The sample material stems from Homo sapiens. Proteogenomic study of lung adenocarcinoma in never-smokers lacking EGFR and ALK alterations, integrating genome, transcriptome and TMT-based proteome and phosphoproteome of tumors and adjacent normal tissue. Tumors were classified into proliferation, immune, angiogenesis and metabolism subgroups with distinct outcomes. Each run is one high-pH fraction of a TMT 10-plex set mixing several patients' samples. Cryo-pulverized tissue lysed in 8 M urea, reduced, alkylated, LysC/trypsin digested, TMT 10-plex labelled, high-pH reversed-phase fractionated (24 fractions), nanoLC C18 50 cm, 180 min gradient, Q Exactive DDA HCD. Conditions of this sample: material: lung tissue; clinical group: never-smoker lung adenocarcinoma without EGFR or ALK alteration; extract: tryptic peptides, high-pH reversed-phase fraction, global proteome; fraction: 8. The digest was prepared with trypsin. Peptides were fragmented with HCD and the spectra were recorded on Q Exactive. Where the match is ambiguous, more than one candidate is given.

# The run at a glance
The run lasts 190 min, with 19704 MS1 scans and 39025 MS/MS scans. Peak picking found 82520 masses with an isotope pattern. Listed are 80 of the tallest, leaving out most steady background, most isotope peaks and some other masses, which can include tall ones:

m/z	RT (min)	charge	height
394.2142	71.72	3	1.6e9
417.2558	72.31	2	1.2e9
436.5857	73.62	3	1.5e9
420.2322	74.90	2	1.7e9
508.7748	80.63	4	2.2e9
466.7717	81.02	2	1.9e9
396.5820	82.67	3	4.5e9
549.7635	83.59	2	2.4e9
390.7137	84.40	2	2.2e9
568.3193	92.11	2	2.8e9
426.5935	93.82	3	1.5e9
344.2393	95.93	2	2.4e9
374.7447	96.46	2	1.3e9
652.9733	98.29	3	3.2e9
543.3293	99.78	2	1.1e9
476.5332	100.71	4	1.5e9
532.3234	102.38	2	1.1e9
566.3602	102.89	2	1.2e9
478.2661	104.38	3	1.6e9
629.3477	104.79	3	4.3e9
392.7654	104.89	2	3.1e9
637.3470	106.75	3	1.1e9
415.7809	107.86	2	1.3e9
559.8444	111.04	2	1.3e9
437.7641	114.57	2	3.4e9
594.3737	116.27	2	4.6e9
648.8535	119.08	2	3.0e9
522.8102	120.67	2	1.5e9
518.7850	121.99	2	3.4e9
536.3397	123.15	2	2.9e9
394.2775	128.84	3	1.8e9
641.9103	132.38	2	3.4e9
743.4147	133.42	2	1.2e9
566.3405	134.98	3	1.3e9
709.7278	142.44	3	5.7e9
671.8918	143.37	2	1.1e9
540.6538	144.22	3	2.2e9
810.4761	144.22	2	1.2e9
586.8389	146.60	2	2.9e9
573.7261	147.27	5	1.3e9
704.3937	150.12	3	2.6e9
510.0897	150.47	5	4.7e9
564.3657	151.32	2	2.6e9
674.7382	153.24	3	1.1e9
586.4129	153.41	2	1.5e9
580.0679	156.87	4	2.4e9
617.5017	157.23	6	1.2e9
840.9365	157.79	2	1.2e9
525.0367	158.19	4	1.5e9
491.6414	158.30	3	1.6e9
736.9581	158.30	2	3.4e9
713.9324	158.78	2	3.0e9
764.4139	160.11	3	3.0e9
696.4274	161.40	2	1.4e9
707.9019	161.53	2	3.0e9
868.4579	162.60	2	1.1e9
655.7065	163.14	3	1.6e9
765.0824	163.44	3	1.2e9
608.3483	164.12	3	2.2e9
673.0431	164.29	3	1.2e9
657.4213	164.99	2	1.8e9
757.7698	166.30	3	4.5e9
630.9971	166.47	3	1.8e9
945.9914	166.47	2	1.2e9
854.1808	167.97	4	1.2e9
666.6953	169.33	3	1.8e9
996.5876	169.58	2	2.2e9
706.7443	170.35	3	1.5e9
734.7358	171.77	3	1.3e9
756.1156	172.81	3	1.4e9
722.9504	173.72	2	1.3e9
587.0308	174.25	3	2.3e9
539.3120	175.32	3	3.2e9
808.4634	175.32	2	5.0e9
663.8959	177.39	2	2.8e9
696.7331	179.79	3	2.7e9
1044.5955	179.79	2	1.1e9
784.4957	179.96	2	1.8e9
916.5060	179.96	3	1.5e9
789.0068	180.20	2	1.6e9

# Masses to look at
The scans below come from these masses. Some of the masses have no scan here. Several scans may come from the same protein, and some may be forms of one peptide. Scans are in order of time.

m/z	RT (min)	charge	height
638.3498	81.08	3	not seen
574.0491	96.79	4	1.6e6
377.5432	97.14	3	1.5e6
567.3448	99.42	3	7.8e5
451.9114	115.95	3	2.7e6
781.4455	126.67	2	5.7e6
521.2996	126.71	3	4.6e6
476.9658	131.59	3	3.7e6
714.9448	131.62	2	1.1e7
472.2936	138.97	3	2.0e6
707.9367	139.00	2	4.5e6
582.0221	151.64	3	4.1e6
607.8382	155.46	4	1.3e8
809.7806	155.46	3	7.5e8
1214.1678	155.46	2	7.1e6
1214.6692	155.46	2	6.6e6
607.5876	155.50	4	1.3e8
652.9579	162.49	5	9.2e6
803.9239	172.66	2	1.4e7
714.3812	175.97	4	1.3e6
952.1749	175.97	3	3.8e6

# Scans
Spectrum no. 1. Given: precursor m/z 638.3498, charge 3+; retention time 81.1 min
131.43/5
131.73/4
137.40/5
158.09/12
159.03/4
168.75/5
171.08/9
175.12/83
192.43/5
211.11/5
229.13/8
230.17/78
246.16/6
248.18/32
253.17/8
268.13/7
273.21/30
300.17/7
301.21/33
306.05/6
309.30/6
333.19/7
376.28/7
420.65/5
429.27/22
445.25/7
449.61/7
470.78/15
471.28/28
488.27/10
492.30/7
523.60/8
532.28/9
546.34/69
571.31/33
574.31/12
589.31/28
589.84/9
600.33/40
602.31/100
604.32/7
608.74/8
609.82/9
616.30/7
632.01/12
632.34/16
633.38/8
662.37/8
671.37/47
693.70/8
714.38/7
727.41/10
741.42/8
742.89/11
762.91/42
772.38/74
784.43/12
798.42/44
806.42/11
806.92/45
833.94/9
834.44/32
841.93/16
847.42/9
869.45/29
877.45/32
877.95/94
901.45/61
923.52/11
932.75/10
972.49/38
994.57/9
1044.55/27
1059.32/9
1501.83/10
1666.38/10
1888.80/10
Fragment matches: y1 +R (175.12) | y2 +A (246.16) | y5 +GAA (445.25) | y6 +S (532.28) | y7 +G (589.31) | y10 +PSQ (901.45) | y11 +A (972.49) | y18 2+ (806.42) | b1 +[+229.1629]-A (301.21) | b2 +Q (429.27) | b5 +GGG (600.33) | b6 +A (671.37) | b8 2+ +LR (470.78) | b12 2+ (662.37) | b15 2+ +GSG (762.91) | b16 2+ +A (798.42) | b17 2+ +A (833.94) | y1-NH3 (158.09) | y2-NH3 (229.13) | y3-NH3 (300.17) | b8-NH3 (923.52) | b9-NH3 (994.57) | a1 (273.21) | prec-H2O 3+ (632.01) | prec-NH3 3+ (632.34) | cleaved tag (230.17) | b8 2+ M+1 (471.28) | y18 2+ M+1 (806.92) | b17 2+ M+1 (834.44)
Putative peptide: [+229.1629]-AQGGGALRAPSQGSGAAAR selected as M+1 [confident]
Source protein: Brain-specific serine protease 4 (PRSS22, Q9GZN4)

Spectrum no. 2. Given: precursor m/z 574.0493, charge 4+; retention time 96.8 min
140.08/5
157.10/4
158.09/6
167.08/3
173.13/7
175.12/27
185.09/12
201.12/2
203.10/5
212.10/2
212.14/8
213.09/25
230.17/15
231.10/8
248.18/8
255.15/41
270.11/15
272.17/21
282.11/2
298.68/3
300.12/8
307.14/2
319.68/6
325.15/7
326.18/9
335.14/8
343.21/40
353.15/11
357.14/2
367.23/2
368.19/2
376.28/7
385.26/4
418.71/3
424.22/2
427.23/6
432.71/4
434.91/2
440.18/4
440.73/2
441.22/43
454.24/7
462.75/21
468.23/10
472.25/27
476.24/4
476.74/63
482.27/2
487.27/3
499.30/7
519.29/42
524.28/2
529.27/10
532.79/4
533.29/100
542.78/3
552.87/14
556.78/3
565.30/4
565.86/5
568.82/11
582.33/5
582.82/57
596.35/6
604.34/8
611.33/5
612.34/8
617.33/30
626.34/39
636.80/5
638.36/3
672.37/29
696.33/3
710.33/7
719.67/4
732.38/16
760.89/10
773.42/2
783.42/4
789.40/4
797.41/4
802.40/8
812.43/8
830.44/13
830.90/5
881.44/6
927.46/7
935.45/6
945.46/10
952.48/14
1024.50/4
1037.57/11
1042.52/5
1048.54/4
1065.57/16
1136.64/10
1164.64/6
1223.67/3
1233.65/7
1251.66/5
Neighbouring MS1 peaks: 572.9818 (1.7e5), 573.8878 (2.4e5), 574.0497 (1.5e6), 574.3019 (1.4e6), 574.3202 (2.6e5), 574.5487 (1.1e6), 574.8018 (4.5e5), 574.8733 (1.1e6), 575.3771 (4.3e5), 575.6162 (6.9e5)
Fragment matches: y1 +R (175.12) | y2 +P (272.17) | y3 +A (343.21) | y4 +E (472.25) | y6 +VT (672.37) | y7 +T (773.42) | y8 +G (830.44) | y9 +D (945.46) | y10 +P (1042.52) | b1 +[+229.1629]-H (367.23) | b3 +RD (638.36) | b3 2+ (319.68) | b6 +GGE (881.44) | b6 2+ (441.22) | b7 +A (952.48) | b7 2+ (476.74) | b8 +L (1065.57) | b8 2+ (533.29) | b9 +V (1164.64) | b9 2+ (582.82) | b10 +S (1251.66) | b10 2+ (626.34) | b12 2+ +PD (732.38) | b13 2+ +G (760.89) | y1-NH3 (158.09) | y2-NH3 (255.15) | y3-NH3 (326.18) | y4-H2O (454.24) | y8-H2O (812.43) | y9-H2O (927.46) | y10-H2O (1024.50) | b5-NH3 2+ (368.19) | b6-NH3 2+ (432.71) | b7-NH3 (935.45) | b7-NH3 2+ (468.23) | b8-NH3 (1048.54) | b8-H2O 2+ (524.28) | b10-H2O (1233.65) | b10-H2O 2+ (617.33) | b14-H2O 2+ (802.40) | a8 (1037.57) | a9 (1136.64) | a10 (1223.67) | internal-SP-CO (157.10) | internal-SP-H2O (167.08) | internal-TV-CO (173.13) | internal-SP (185.09) | internal-TV (201.12) | internal-TE-CO (203.10) | internal-PD (213.09) | internal-TE (231.10) | internal-PDG (270.11) | internal-SPD-H2O (282.11) | internal-SPD (300.12) | internal-SPDG (357.14) | cleaved tag (230.17)
Putative peptide: [+229.1629]-HRDGGEALVSPDGTVTEAPR [confident]
Source protein: Adenosylhomocysteinase 3 (AHCYL2, Q96HN2)

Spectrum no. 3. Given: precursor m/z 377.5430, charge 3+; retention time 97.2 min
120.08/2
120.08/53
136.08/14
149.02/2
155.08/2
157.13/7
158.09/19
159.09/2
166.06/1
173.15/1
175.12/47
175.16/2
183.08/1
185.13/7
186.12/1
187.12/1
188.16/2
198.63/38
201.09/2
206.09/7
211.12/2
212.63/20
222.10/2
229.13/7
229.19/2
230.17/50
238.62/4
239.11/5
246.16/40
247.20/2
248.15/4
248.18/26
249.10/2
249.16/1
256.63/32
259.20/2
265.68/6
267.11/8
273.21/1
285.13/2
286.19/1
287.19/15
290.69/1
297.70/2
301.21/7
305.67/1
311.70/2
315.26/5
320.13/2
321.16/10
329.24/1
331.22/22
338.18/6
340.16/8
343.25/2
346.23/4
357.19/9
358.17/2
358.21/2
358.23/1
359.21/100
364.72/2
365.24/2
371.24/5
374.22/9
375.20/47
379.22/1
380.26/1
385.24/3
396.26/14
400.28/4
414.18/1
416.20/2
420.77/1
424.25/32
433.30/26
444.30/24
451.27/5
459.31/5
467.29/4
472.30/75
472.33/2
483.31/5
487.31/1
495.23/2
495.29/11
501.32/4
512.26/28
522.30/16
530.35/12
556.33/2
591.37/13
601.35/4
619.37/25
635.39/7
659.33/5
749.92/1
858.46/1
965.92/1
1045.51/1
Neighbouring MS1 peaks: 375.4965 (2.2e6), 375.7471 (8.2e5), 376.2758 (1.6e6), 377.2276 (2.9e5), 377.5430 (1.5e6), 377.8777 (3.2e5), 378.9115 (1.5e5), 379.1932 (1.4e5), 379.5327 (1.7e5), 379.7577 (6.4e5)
Fragment matches: y1 +R (175.12) | y2 +A (246.16) | y3 +E (375.20) | y4 +H (512.26) | y4 2+ (256.63) | y5 +F (659.33) | b1 +[+229.1629]-E (359.21) | b2 +L (472.30) | b3 +F (619.37) | y1-NH3 (158.09) | y2-NH3 (229.13) | y3-H2O (357.19) | y3-NH3 (358.17) | y4-NH3 (495.23) | b3-H2O (601.35) | a1 (331.22) | a2 (444.30) | a3 (591.37) | internal-EA-H2O (183.08) | internal-EA (201.09) | internal-HE-CO (239.11) | internal-HE-H2O (249.10) | internal-HE (267.11) | internal-FH (285.13) | internal-FHE (414.18) | imm(F) (120.08) | cleaved tag (230.17)
Putative peptide: [+229.1629]-ELFHEAR [confident]
Source protein: Mitogen-activated protein kinase kinase kinase 4 (MAP3K4, Q9Y6R4)

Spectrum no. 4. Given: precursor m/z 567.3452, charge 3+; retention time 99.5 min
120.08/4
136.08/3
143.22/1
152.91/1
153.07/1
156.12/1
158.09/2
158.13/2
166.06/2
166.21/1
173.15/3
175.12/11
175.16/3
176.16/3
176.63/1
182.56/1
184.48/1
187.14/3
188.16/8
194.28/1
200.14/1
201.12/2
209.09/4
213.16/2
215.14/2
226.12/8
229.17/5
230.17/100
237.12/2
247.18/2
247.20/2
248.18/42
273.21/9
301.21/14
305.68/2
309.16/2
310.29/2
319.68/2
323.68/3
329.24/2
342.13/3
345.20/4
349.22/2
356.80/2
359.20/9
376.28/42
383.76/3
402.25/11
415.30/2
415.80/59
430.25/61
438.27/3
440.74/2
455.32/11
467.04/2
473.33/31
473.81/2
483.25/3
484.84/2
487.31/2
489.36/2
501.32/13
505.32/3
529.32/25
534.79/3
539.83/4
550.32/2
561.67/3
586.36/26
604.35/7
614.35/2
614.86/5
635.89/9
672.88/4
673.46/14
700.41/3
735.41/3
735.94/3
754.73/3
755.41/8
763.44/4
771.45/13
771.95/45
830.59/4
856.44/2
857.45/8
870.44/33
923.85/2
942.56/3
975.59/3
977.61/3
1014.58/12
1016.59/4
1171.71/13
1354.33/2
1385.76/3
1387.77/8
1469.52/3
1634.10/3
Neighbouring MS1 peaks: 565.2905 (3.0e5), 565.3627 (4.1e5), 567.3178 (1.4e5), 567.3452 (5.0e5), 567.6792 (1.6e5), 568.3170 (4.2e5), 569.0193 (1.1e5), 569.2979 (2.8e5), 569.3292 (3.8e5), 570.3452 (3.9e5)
Fragment matches: y1 +K[+229.1629] (376.28) | y2 +P (473.33) | y3 +K[+229.1629] (830.59) | y3 2+ (415.80) | y6 +PED (1171.71) | y6 2+ (586.36) | y7 2+ +V (635.89) | y8 2+ +E (700.41) | b1 +[+229.1629]-A (301.21) | b2 +E (430.25) | b3 +V (529.32) | b5 +PE (755.41) | b6 +D (870.44) | b7 2+ +K[+229.1629] (614.35) | y2-H2O (455.32) | a1 (273.21) | a2 (402.25) | a3 (501.32) | prec-NH3 3+ (561.67) | internal-PED (342.13) | cleaved tag (230.17)
Putative peptide: [+229.1629]-AEVPEDK[+229.1629]PK[+229.1629] [confident]
Source protein: Heat shock 70 kDa protein 4L (HSPA4L, O95757)

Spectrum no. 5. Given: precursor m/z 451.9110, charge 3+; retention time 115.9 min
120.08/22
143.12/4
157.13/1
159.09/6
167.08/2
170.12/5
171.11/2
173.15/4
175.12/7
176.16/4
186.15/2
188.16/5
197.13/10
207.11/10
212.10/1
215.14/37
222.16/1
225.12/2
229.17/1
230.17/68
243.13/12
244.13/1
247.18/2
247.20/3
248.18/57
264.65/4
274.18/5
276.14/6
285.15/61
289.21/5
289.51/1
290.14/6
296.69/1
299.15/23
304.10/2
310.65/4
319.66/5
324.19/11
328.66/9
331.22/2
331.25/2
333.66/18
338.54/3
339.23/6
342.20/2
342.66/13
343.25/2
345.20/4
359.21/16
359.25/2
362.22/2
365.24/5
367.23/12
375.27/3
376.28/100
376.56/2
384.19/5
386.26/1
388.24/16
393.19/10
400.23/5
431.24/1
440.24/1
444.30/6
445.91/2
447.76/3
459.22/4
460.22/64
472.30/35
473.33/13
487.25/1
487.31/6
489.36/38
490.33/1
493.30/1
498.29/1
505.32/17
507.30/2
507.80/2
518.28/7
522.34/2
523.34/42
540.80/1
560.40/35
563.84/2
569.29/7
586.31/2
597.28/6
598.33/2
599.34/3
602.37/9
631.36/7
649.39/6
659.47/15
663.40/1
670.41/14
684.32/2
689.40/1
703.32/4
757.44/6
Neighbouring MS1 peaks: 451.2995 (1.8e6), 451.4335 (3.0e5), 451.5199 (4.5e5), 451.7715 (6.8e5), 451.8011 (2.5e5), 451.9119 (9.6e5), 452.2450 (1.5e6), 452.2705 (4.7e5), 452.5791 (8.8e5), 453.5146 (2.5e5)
Fragment matches: y1 +K[+229.1629] (376.28) | y2 +F (523.34) | y3 +F (670.41) | y4 +S (757.44) | y1-NH3 (359.25) | prec-H2O 3+ (445.91) | imm(F) (120.08) | cleaved tag (230.17)
Putative peptide: [+42.0106]-MLFYSFFK[+229.1629] [probable]
Source protein: U6 snRNA-associated Sm-like protein LSm2 (LSM2, Q9Y333)

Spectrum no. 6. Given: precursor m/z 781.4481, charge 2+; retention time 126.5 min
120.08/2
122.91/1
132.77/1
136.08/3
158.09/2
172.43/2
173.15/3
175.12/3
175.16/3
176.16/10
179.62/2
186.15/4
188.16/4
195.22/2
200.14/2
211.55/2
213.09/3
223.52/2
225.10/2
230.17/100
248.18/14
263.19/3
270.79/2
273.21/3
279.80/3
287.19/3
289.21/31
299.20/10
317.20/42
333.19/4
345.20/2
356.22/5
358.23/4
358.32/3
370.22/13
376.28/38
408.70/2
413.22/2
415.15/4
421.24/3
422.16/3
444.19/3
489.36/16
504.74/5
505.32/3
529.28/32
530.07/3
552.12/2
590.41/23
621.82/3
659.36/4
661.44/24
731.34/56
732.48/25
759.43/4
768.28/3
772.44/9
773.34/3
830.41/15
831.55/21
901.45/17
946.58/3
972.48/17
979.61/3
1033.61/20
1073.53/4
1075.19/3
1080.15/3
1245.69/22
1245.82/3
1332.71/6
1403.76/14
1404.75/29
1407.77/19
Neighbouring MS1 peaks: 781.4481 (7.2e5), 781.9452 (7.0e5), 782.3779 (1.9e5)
Fragment matches: y1 +K[+229.1629] (376.28) | y2 +L (489.36) | y3 +T (590.41) | y4 +A (661.44) | y5 +A (732.48) | y6 +V (831.55) | y7 +D (946.58) | y8 +S (1033.61) | y10 +PD (1245.69) | b1 +[+229.1629]-S (317.20) | b3 +PD (529.28) | b5 +SD (731.34) | b6 +V (830.41) | b7 +A (901.45) | b8 +A (972.48) | b9 +T (1073.53) | y5-NH3 2+ (358.23) | a1 (289.21) | prec-H2O 2+ (772.44) | internal-PD (213.09) | internal-PDSD (415.15) | cleaved tag (230.17)
Putative peptide: [+229.1629]-SPDSDVAATLK[+229.1629] [confident]
Source protein: Eukaryotic translation initiation factor 5B (EIF5B, O60841)

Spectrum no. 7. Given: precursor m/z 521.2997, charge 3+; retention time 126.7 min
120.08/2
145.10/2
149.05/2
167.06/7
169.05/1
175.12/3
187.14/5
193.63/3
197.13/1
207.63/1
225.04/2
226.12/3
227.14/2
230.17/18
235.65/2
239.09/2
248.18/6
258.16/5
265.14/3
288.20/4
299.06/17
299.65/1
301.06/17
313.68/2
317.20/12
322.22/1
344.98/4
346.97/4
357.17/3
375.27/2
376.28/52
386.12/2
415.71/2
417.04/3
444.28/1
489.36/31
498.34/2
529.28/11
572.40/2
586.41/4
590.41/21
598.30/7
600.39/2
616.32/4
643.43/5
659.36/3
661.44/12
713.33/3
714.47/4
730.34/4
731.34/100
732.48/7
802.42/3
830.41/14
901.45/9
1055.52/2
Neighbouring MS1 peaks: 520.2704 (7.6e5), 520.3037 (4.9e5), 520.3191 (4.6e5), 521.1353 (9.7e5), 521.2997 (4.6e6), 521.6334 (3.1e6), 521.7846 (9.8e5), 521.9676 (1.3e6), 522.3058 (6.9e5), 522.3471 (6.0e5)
The same neutral mass as scan 6, at another charge and at about the same time. Recurring here: that scan's b5, b6, b7, y1, y2, y3, y4 and y5.
Fragment matches: y1 +K[+229.1629] (376.28) | y2 +L (489.36) | y3 +T (590.41) | y4 +A (661.44) | y5 +A (732.48) | b1 +[+229.1629]-S (317.20) | b3 +PD (529.28) | b4 +S (616.32) | b5 +D (731.34) | b6 +V (830.41) | b7 +A (901.45) | y3-H2O (572.40) | y4-H2O (643.43) | y4-H2O 2+ (322.22) | y5-H2O (714.47) | b4-H2O (598.30) | b5-H2O (713.33) | b9-H2O (1055.52) | a6 (802.42) | cleaved tag (230.17)
Putative peptide: [+229.1629]-SPDSDVAATLK[+229.1629] [confident]
Source protein: Eukaryotic translation initiation factor 5B (EIF5B, O60841)

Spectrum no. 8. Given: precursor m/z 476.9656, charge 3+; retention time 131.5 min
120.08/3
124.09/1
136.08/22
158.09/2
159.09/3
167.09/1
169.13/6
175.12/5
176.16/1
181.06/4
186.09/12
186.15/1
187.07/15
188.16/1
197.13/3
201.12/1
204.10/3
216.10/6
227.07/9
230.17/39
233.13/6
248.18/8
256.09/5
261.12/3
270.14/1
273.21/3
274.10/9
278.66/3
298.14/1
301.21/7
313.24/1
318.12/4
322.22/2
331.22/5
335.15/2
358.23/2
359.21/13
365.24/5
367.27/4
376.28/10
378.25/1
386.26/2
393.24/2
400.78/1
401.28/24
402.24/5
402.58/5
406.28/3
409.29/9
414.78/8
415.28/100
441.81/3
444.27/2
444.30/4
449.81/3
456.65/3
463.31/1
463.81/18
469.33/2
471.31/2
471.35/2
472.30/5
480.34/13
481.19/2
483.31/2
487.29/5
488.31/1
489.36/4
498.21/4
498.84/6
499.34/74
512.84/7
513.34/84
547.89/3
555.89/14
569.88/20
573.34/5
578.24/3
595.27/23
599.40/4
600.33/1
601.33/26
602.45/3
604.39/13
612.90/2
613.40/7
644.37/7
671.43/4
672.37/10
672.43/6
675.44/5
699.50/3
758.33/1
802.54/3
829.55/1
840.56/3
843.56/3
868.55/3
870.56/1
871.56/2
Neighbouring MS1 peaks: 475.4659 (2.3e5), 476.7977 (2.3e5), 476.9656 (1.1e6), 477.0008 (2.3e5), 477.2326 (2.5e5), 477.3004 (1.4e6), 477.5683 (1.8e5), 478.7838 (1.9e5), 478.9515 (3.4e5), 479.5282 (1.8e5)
Fragment matches: y2 +QG (204.10) | b1 +[+229.1629]-E (359.21) | b2 +L (472.30) | b3 +K[+229.1629] (829.55) | b3 2+ (415.28) | b4 2+ +P (463.81) | b5 2+ +V (513.34) | b6 2+ +L (569.88) | b7 2+ +S (613.40) | y2-H2O (186.09) | y2-NH3 (187.07) | y3-NH3 (274.10) | b3-H2O 2+ (406.28) | b7-H2O 2+ (604.39) | a1 (331.22) | a2 (444.30) | cleaved tag (230.17)
Putative peptide: [+229.1629]-ELK[+229.1629]PVLSQG [confident]
Source protein: AP-3 complex subunit beta-1 (AP3B1, O00203)

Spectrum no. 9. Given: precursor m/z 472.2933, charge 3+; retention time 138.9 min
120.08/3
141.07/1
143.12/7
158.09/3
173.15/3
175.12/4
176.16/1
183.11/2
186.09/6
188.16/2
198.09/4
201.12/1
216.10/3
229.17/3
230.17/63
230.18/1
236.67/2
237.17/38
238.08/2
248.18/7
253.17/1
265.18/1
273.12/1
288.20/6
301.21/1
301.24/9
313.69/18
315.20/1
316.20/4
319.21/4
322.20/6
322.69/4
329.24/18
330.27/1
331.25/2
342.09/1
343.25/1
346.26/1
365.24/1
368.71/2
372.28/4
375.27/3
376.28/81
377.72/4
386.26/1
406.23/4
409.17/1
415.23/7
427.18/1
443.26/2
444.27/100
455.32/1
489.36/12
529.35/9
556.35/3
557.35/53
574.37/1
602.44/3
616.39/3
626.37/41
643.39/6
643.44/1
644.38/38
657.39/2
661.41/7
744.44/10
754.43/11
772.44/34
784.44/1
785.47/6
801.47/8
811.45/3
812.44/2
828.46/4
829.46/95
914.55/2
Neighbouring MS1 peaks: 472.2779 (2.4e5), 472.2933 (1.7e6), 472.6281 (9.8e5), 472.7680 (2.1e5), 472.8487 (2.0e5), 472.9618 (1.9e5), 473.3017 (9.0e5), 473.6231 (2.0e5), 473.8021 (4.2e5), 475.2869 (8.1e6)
Fragment matches: y1 +K[+229.1629] (376.28) | y2 2+ +P (237.17) | b1 +[+229.1629]-V (329.24) | b2 +D (444.27) | b3 +I (557.35) | b4 +S (644.38) | b5 +Q (772.44) | b6 +G (829.46) | y2-H2O (455.32) | b4-H2O (626.37) | b5-H2O (754.43) | b6-H2O (811.45) | b6-NH3 (812.44) | a1 (301.24) | a3 (529.35) | a4 (616.39) | a5 (744.44) | a6 (801.47) | internal-QG-CO (158.09) | internal-IS-H2O (183.11) | internal-QG (186.09) | internal-SQ-H2O (198.09) | internal-IS (201.12) | internal-SQ (216.10) | internal-SQG (273.12) | cleaved tag (230.17)
Putative peptide: [+229.1629]-VDISQGIPK[+229.1629] [confident]
Source protein: 60S ribosomal export protein NMD3 (NMD3, Q96D46)

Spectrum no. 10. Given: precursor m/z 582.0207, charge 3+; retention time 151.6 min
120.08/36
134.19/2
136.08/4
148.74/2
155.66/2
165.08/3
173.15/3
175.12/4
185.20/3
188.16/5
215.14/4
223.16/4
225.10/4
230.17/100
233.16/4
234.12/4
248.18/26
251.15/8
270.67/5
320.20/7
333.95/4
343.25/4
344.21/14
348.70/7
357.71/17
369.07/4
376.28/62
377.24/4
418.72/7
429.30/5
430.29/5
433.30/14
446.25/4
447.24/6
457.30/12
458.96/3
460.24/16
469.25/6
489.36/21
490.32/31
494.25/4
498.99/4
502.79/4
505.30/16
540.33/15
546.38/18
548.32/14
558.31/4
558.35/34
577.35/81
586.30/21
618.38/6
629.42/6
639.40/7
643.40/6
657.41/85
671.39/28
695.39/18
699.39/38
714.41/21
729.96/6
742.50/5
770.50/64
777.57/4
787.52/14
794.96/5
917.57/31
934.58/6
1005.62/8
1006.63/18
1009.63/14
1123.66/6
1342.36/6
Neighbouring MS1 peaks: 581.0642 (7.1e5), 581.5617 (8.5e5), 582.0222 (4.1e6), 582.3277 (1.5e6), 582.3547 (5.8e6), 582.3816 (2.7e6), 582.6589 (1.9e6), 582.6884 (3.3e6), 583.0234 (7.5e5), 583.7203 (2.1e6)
Fragment matches: y1 +K[+229.1629] (376.28) | y2 +N (490.32) | y3 +S (577.35) | y4 +H (714.41) | y4 2+ (357.71) | b1 +[+229.1629]-N (344.21) | b2 +I (457.30) | b3 +T (558.35) | b4 +V (657.41) | b5 +L (770.50) | b6 +F (917.57) | y4-H2O 2+ (348.70) | b3-H2O (540.33) | b4-H2O (639.40) | a2 (429.30) | a4 (629.42) | a5 (742.50) | internal-IT (215.14) | internal-LH-CO (223.16) | internal-HS (225.10) | internal-LH (251.15) | imm(F) (120.08) | cleaved tag (230.17)
Putative peptide: [+229.1629]-NITVLFLHSNK[+229.1629] [confident]
Source protein: Erbin (ERBIN, Q96RT1)

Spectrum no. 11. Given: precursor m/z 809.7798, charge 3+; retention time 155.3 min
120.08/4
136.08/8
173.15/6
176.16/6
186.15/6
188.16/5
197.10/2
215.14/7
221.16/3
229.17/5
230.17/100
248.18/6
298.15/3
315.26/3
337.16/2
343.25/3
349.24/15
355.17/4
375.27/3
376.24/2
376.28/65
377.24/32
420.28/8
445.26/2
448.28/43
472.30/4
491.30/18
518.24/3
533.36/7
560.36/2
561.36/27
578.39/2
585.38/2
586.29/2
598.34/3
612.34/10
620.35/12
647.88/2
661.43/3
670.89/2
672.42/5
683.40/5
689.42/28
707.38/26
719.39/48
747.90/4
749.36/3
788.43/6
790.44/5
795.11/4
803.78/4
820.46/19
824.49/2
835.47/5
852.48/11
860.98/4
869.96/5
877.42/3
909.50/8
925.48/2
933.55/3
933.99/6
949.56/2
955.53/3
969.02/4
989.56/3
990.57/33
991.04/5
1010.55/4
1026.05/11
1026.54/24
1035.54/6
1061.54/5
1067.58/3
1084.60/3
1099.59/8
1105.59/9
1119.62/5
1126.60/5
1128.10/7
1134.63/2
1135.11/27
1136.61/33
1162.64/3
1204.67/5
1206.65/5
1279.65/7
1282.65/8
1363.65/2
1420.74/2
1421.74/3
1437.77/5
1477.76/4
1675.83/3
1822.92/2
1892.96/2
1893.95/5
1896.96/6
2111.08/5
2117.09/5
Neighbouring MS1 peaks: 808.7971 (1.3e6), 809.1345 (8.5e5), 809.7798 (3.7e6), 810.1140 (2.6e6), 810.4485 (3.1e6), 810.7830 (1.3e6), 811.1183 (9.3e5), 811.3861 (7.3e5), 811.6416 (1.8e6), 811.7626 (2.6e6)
Fragment matches: y1 +K[+229.1629] (376.28) | y2 +D (491.30) | y3 +E (620.35) | y4 +S (707.38) | y5 +L (820.46) | y6 +I (933.55) | y7 +G (990.57) | y8 +D (1105.59) | y9 +V (1204.67) | y13 2+ (788.43) | y14 2+ +Y (869.96) | y15 2+ +Q (933.99) | y17 2+ +AI (1026.05) | b1 +[+229.1629]-F (377.24) | b2 +A (448.28) | b3 +I (561.36) | b4 +Q (689.42) | b5 +Y (852.48) | b6 +G (909.50) | b7 +T (1010.55) | b8 +G (1067.58) | b9 2+ +R (612.34) | b11 +VD (1437.77) | b11 2+ (719.39) | b12 2+ +G (747.90) | b14 2+ +IL (860.98) | b16 2+ +SE (969.02) | b17 2+ +D (1026.54) | y15-NH3 2+ (925.48) | b9-NH3 (1206.65) | b11-NH3 (1420.74) | b12-NH3 (1477.76) | a1 (349.24) | a2 (420.28) | a3 (533.36) | a4 (661.43) | a5 (824.49) | prec-H2O 3+ (803.78) | imm(F) (120.08) | imm(Y) (136.08) | cleaved tag (230.17) | b11-NH3 M+1 (1421.74)
Putative peptide: [+229.1629]-FAIQYGTGRVDGILSEDK[+229.1629] [confident]
Source protein: Napsin-A (NAPSA, O96009)

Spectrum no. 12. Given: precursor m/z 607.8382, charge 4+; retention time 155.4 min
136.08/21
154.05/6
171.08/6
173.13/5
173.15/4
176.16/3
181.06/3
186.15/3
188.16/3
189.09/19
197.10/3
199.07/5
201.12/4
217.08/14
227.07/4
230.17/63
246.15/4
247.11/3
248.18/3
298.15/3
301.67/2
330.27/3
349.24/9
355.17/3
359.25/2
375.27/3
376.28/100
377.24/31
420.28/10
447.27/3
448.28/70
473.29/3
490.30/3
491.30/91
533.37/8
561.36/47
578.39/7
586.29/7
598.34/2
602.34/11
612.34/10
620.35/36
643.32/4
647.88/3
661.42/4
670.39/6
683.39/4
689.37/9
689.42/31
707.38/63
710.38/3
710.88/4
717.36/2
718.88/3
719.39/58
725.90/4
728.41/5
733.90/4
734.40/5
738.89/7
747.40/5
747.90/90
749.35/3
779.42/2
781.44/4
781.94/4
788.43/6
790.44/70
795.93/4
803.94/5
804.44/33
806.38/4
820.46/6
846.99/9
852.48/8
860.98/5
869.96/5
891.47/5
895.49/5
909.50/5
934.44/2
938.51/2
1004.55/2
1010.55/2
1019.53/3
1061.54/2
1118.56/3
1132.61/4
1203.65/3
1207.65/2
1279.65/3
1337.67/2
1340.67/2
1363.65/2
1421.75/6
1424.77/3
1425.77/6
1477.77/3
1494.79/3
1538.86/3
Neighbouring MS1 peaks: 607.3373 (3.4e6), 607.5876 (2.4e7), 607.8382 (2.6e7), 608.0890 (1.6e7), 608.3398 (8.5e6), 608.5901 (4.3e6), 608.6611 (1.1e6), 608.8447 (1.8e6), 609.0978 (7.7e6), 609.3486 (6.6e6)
Fragment matches: y1 +K[+229.1629] (376.28) | y2 +D (491.30) | y2 2+ (246.15) | y3 +E (620.35) | y4 +S (707.38) | y5 +L (820.46) | y13 2+ (788.43) | y14 2+ +Y (869.96) | b1 +[+229.1629]-F (377.24) | b2 +A (448.28) | b3 +I (561.36) | b4 +Q (689.42) | b5 +Y (852.48) | b6 +G (909.50) | b7 +T (1010.55) | b9 2+ +GR (612.34) | b11 2+ +VD (719.39) | b12 +G (1494.79) | b12 2+ (747.90) | b13 2+ +I (804.44) | b14 2+ +L (860.98) | y1-NH3 (359.25) | y2-H2O (473.29) | y3-H2O (602.34) | y3-H2O 2+ (301.67) | y4-H2O (689.37) | y13-H2O 2+ (779.42) | b11-H2O 2+ (710.38) | b11-NH3 2+ (710.88) | b12-NH3 (1477.77) | b12-H2O 2+ (738.89) | b13-NH3 2+ (795.93) | b15-H2O 2+ (895.49) | a1 (349.24) | a2 (420.28) | a3 (533.37) | a4 (661.42) | internal-LS-CO (173.13) | internal-SE-CO (189.09) | internal-SE-H2O (199.07) | internal-LS (201.12) | internal-SE (217.08) | imm(Y) (136.08) | cleaved tag (230.17)
Putative peptide: [+229.1629]-FAIQYGTGRVDGILSEDK[+229.1629] selected as M+1 [confident]
Source protein: Napsin-A (NAPSA, O96009)

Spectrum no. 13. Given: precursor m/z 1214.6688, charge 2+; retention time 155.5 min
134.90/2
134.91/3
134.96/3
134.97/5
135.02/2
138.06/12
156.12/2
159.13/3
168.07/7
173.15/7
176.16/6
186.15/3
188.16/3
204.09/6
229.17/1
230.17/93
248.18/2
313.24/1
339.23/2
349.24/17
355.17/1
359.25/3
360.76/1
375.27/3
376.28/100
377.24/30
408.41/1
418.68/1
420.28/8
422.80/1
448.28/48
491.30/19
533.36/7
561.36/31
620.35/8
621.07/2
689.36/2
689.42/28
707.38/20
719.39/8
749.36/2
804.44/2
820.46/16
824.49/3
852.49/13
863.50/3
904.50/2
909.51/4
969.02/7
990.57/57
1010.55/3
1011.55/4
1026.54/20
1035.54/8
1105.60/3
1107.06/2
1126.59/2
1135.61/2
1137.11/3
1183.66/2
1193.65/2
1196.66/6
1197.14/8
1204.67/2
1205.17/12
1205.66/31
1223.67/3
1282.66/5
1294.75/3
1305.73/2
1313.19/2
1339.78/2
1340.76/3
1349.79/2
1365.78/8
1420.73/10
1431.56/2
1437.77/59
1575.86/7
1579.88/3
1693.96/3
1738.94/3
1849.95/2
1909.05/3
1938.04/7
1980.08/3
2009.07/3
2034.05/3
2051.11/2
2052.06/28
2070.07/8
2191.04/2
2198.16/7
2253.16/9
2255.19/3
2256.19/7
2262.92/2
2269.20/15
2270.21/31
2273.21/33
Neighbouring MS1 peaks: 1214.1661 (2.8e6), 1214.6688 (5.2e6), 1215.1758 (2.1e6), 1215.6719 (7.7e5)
Fragment matches: y1 +K[+229.1629] (376.28) | y2 +D (491.30) | y3 +E (620.35) | y4 +S (707.38) | y5 +L (820.46) | y7 +GI (990.57) | y8 +D (1105.60) | y9 +V (1204.67) | y13 (1575.86) | y16 +IQY (1980.08) | y17 +A (2051.11) | b1 +[+229.1629]-F (377.24) | b2 +A (448.28) | b3 +I (561.36) | b4 +Q (689.42) | b5 +Y (852.49) | b6 +G (909.51) | b7 +T (1010.55) | b9 +GR (1223.67) | b11 +VD (1437.77) | b11 2+ (719.39) | b13 2+ +GI (804.44) | b15 2+ +LS (904.50) | b16 2+ +E (969.02) | b17 +D (2052.06) | b17 2+ (1026.54) | y1-NH3 (359.25) | y4-H2O (689.36) | y15-NH3 (1849.95) | b11-NH3 (1420.73) | b17-H2O (2034.05) | a1 (349.24) | a2 (420.28) | a3 (533.36) | a5 (824.49) | prec-H2O 2+ (1205.17) | prec-NH3 2+ (1205.66) | cleaved tag (230.17) | b7 M+1 (1011.55)
Putative peptide: [+229.1629]-FAIQYGTGRVDGILSEDK[+229.1629] selected as M+1 [confident]
Source protein: Napsin-A (NAPSA, O96009)

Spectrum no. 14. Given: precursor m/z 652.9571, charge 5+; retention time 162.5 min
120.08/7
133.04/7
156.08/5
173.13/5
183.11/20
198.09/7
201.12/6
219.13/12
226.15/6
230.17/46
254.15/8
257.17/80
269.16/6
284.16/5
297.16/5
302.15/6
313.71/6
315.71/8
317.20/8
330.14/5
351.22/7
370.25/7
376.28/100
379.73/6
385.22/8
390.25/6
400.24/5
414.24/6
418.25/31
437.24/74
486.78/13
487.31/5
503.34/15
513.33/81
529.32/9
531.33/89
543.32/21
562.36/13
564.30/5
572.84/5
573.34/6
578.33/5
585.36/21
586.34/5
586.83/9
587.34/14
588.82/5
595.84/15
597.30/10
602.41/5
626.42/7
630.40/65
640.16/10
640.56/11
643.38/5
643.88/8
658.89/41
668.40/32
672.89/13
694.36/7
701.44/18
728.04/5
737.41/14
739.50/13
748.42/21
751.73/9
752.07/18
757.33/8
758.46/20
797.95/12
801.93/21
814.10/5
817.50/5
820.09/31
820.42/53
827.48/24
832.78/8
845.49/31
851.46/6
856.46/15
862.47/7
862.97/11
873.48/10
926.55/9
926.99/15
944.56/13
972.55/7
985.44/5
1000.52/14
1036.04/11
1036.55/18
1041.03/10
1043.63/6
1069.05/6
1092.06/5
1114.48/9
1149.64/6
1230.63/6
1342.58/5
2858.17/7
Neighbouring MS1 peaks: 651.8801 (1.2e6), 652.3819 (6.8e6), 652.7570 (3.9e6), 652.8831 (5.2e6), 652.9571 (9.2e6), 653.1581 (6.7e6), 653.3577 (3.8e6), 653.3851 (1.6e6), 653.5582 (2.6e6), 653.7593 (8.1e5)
Fragment matches: y1 +K[+229.1629] (376.28) | y2 +H (513.33) | y2 2+ (257.17) | y3 +I (626.42) | y3 2+ (313.71) | y4 +L (739.50) | y4 2+ (370.25) | y7 2+ +RID (562.36) | y9 2+ +PD (668.40) | y10 2+ +C[+57.0215] (748.42) | y11 2+ +V (797.95) | y12 2+ +E (862.47) | y13 2+ +E (926.99) | y14 2+ +F (1000.52) | y15 2+ +A (1036.04) | b1 +[+229.1629]-S (317.20) | b2 +T (418.25) | b3 +L (531.33) | b4 +V (630.40) | b5 +A (701.44) | b6 +G (758.46) | b7 +S (845.49) | b8 +V (944.56) | b9 +V (1043.63) | b2-H2O (400.24) | b7-H2O (827.48) | b8-H2O (926.55) | a2 (390.25) | a3 (503.34) | a4 (602.41) | a7 (817.50) | prec-CH4SO 5+ (640.16) | internal-DRI (385.22) | internal-PDRID (597.30) | imm(F) (120.08) | imm(C(cam)) (133.04) | cleaved tag (230.17) | y12 2+ M+1 (862.97) | y15 2+ M+1 (1036.55)
Putative peptide: [+229.1629]-STLVAGSVVM[+15.9949]AFEEVC[+57.0215]PDRIDLIHK[+229.1629] [confident]
Source protein: AP-3 complex subunit beta-1 (AP3B1, O00203)

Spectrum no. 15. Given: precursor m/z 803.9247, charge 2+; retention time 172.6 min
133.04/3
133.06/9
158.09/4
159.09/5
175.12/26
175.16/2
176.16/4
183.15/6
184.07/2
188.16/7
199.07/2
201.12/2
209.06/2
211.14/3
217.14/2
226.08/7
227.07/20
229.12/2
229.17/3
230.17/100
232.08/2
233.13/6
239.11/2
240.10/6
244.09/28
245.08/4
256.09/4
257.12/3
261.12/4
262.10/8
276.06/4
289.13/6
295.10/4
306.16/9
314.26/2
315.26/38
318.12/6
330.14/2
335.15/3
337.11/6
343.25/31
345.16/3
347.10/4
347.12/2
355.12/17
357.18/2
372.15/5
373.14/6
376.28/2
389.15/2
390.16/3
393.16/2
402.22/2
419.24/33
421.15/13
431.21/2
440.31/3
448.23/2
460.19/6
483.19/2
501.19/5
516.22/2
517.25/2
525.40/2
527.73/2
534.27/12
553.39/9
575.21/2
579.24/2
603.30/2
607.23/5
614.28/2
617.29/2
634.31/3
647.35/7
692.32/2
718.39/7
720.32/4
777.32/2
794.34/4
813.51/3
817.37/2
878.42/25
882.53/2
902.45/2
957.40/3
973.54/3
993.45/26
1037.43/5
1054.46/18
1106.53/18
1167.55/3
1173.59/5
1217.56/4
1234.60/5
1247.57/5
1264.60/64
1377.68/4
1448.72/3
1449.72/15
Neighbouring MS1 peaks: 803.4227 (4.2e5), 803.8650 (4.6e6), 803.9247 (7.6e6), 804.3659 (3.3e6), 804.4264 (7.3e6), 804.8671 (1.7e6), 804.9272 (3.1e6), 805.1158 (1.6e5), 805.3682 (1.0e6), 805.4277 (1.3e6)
Fragment matches: y1 +R (175.12) | y2 +C[+57.0215] (335.15) | y3 +L (448.23) | y4 +W (634.31) | y5 +C[+57.0215] (794.34) | y6 +Y (957.40) | y7 +P (1054.46) | y7 2+ (527.73) | y8 +L (1167.55) | y9 +P (1264.60) | b1 +[+229.1629]-I (343.25) | b2 +P (440.31) | b3 +L (553.39) | b5 +PY (813.51) | b6 +C[+57.0215] (973.54) | y1-NH3 (158.09) | y2-NH3 (318.12) | y3-NH3 (431.21) | y4-NH3 (617.29) | y5-NH3 (777.32) | y7-NH3 (1037.43) | y9-NH3 (1247.57) | a1 (315.26) | a3 (525.40) | internal-PYC[+57.0215] (421.15) | internal-PYC[+57.0215]W (607.23) | internal-PYC[+57.0215]WL (720.32) | internal-PLPYC[+57.0215]W (817.37) | imm(C(cam)) (133.04) | imm(W) (159.09) | cleaved tag (230.17)
Putative peptide: [+229.1629]-IPLPYC[+57.0215]WLC[+57.0215]R [confident]
Source protein: Pulmonary surfactant-associated protein B (SFTPB, P07988)

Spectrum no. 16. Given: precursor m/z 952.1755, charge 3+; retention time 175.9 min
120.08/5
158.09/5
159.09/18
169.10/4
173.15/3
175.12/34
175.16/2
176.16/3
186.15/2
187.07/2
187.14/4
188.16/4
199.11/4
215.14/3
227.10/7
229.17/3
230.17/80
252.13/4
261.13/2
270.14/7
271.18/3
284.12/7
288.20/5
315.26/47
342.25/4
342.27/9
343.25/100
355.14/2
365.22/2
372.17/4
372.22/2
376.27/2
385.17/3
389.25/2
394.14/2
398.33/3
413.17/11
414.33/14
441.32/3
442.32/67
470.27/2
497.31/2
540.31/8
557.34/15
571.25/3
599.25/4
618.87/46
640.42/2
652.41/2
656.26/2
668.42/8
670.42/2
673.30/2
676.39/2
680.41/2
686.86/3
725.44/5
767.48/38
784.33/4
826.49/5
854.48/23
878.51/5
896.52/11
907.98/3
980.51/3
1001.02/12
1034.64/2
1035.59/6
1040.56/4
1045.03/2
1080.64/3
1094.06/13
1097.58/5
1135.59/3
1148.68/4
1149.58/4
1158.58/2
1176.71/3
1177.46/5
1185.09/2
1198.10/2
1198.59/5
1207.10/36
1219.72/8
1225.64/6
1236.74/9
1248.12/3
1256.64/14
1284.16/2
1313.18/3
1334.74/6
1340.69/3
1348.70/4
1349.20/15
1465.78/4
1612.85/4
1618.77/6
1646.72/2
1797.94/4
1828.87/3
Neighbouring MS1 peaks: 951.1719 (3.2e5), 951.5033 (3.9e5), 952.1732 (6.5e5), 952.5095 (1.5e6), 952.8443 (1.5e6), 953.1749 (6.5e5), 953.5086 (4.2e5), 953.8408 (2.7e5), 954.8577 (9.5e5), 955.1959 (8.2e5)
Fragment matches: y1 +R (175.12) | y2 +L (288.20) | y3 +T (389.25) | y5 +PA (557.34) | y6 +L (670.42) | y7 +P (767.48) | y8 +E (896.52) | y11 +ALR (1236.74) | y11 2+ (618.87) | y12 2+ +D (676.39) | y16 2+ (907.98) | y17 2+ +W (1001.02) | y19 2+ +GE (1094.06) | y20 2+ +E (1158.58) | y21 2+ +P (1207.10) | y22 2+ +V (1256.64) | b1 +[+229.1629]-I (343.25) | b2 +V (442.32) | b4 +PE (668.42) | b5 +G (725.44) | b6 +E (854.48) | b7 +W (1040.56) | b8 +G (1097.58) | b9 +Q (1225.64) | b12 +FMD (1618.77) | b21 2+ (1284.16) | y1-NH3 (158.09) | y2-NH3 (271.18) | y3-NH3 (372.22) | y5-NH3 (540.31) | y6-H2O (652.41) | y8-H2O (878.51) | y9-NH3 (1035.59) | y10-NH3 (1148.68) | y11-NH3 (1219.72) | y12-NH3 (1334.74) | y13-NH3 (1465.78) | y14-NH3 (1612.85) | y16-NH3 (1797.94) | y21-NH3 2+ (1198.59) | y22-NH3 2+ (1248.12) | a1 (315.26) | a2 (414.33) | a4 (640.42) | a6 (826.49) | internal-PA (169.10) | internal-EG (187.07) | internal-TL-CO (187.14) | internal-PE-CO (199.11) | internal-TL (215.14) | internal-PE (227.10) | internal-PAT-H2O (252.13) | internal-PAT (270.14) | internal-PEG (284.12) | internal-WGQ (372.17) | internal-FMD (394.14) | internal-PEGE (413.17) | internal-ALRE (470.27) | internal-PEGEW (599.25) | internal-PEGEWG (656.26) | imm(F) (120.08) | imm(W) (159.09) | cleaved tag (230.17)
Putative peptide: [+229.1629]-IVPEGEWGQFMDALREPLPATLR [confident]
Source protein: RNA cytosine C(5)-methyltransferase NSUN2 (NSUN2, Q08J23)

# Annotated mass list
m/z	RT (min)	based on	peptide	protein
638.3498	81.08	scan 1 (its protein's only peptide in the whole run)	[+229.1629]-AQGGGALRAPSQGSGAAAR selected as M+1	PRSS22 (rests on one peptide)
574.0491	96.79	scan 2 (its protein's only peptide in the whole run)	[+229.1629]-HRDGGEALVSPDGTVTEAPR	AHCYL2 (rests on one peptide)
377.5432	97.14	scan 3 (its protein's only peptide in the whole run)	[+229.1629]-ELFHEAR	MAP3K4 (rests on one peptide)
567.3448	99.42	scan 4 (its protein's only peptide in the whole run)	[+229.1629]-AEVPEDK[+229.1629]PK[+229.1629]	HSPA4L (rests on one peptide)
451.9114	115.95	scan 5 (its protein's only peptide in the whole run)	[+42.0106]-MLFYSFFK[+229.1629]	LSM2 (rests on one peptide)
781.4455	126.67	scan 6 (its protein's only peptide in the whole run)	[+229.1629]-SPDSDVAATLK[+229.1629]	EIF5B (rests on one peptide)
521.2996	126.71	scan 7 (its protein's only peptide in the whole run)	[+229.1629]-SPDSDVAATLK[+229.1629]	EIF5B (rests on one peptide)
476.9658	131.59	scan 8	[+229.1629]-ELK[+229.1629]PVLSQG	AP3B1
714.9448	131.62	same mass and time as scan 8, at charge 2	[+229.1629]-ELK[+229.1629]PVLSQG	AP3B1
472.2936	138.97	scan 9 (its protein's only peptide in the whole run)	[+229.1629]-VDISQGIPK[+229.1629]	NMD3 (rests on one peptide)
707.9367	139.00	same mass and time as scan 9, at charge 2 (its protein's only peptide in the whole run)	[+229.1629]-VDISQGIPK[+229.1629]	NMD3 (rests on one peptide)
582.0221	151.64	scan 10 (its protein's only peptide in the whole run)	[+229.1629]-NITVLFLHSNK[+229.1629]	ERBIN (rests on one peptide)
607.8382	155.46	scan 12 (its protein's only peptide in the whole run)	[+229.1629]-FAIQYGTGRVDGILSEDK[+229.1629] selected as M+1	NAPSA (rests on one peptide)
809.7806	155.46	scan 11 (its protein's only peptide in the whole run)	[+229.1629]-FAIQYGTGRVDGILSEDK[+229.1629]	NAPSA (rests on one peptide)
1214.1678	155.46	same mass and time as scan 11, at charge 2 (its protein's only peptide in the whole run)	[+229.1629]-FAIQYGTGRVDGILSEDK[+229.1629]	NAPSA (rests on one peptide)
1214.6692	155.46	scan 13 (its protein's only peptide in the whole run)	[+229.1629]-FAIQYGTGRVDGILSEDK[+229.1629] selected as M+1	NAPSA (rests on one peptide)
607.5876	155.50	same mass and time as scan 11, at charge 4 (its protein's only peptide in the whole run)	[+229.1629]-FAIQYGTGRVDGILSEDK[+229.1629]	NAPSA (rests on one peptide)
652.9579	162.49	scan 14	[+229.1629]-STLVAGSVVM[+15.9949]AFEEVC[+57.0215]PDRIDLIHK[+229.1629]	AP3B1
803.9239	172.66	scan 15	[+229.1629]-IPLPYC[+57.0215]WLC[+57.0215]R	SFTPB
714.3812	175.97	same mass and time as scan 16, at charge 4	[+229.1629]-IVPEGEWGQFMDALREPLPATLR	NSUN2
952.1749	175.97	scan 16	[+229.1629]-IVPEGEWGQFMDALREPLPATLR	NSUN2

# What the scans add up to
- Scans 8 and 14: 2 peptides of AP-3 complex subunit beta-1 (AP3B1, O00203). These scans cover residues 200-224 and 1086-1094 of its 1094 residues.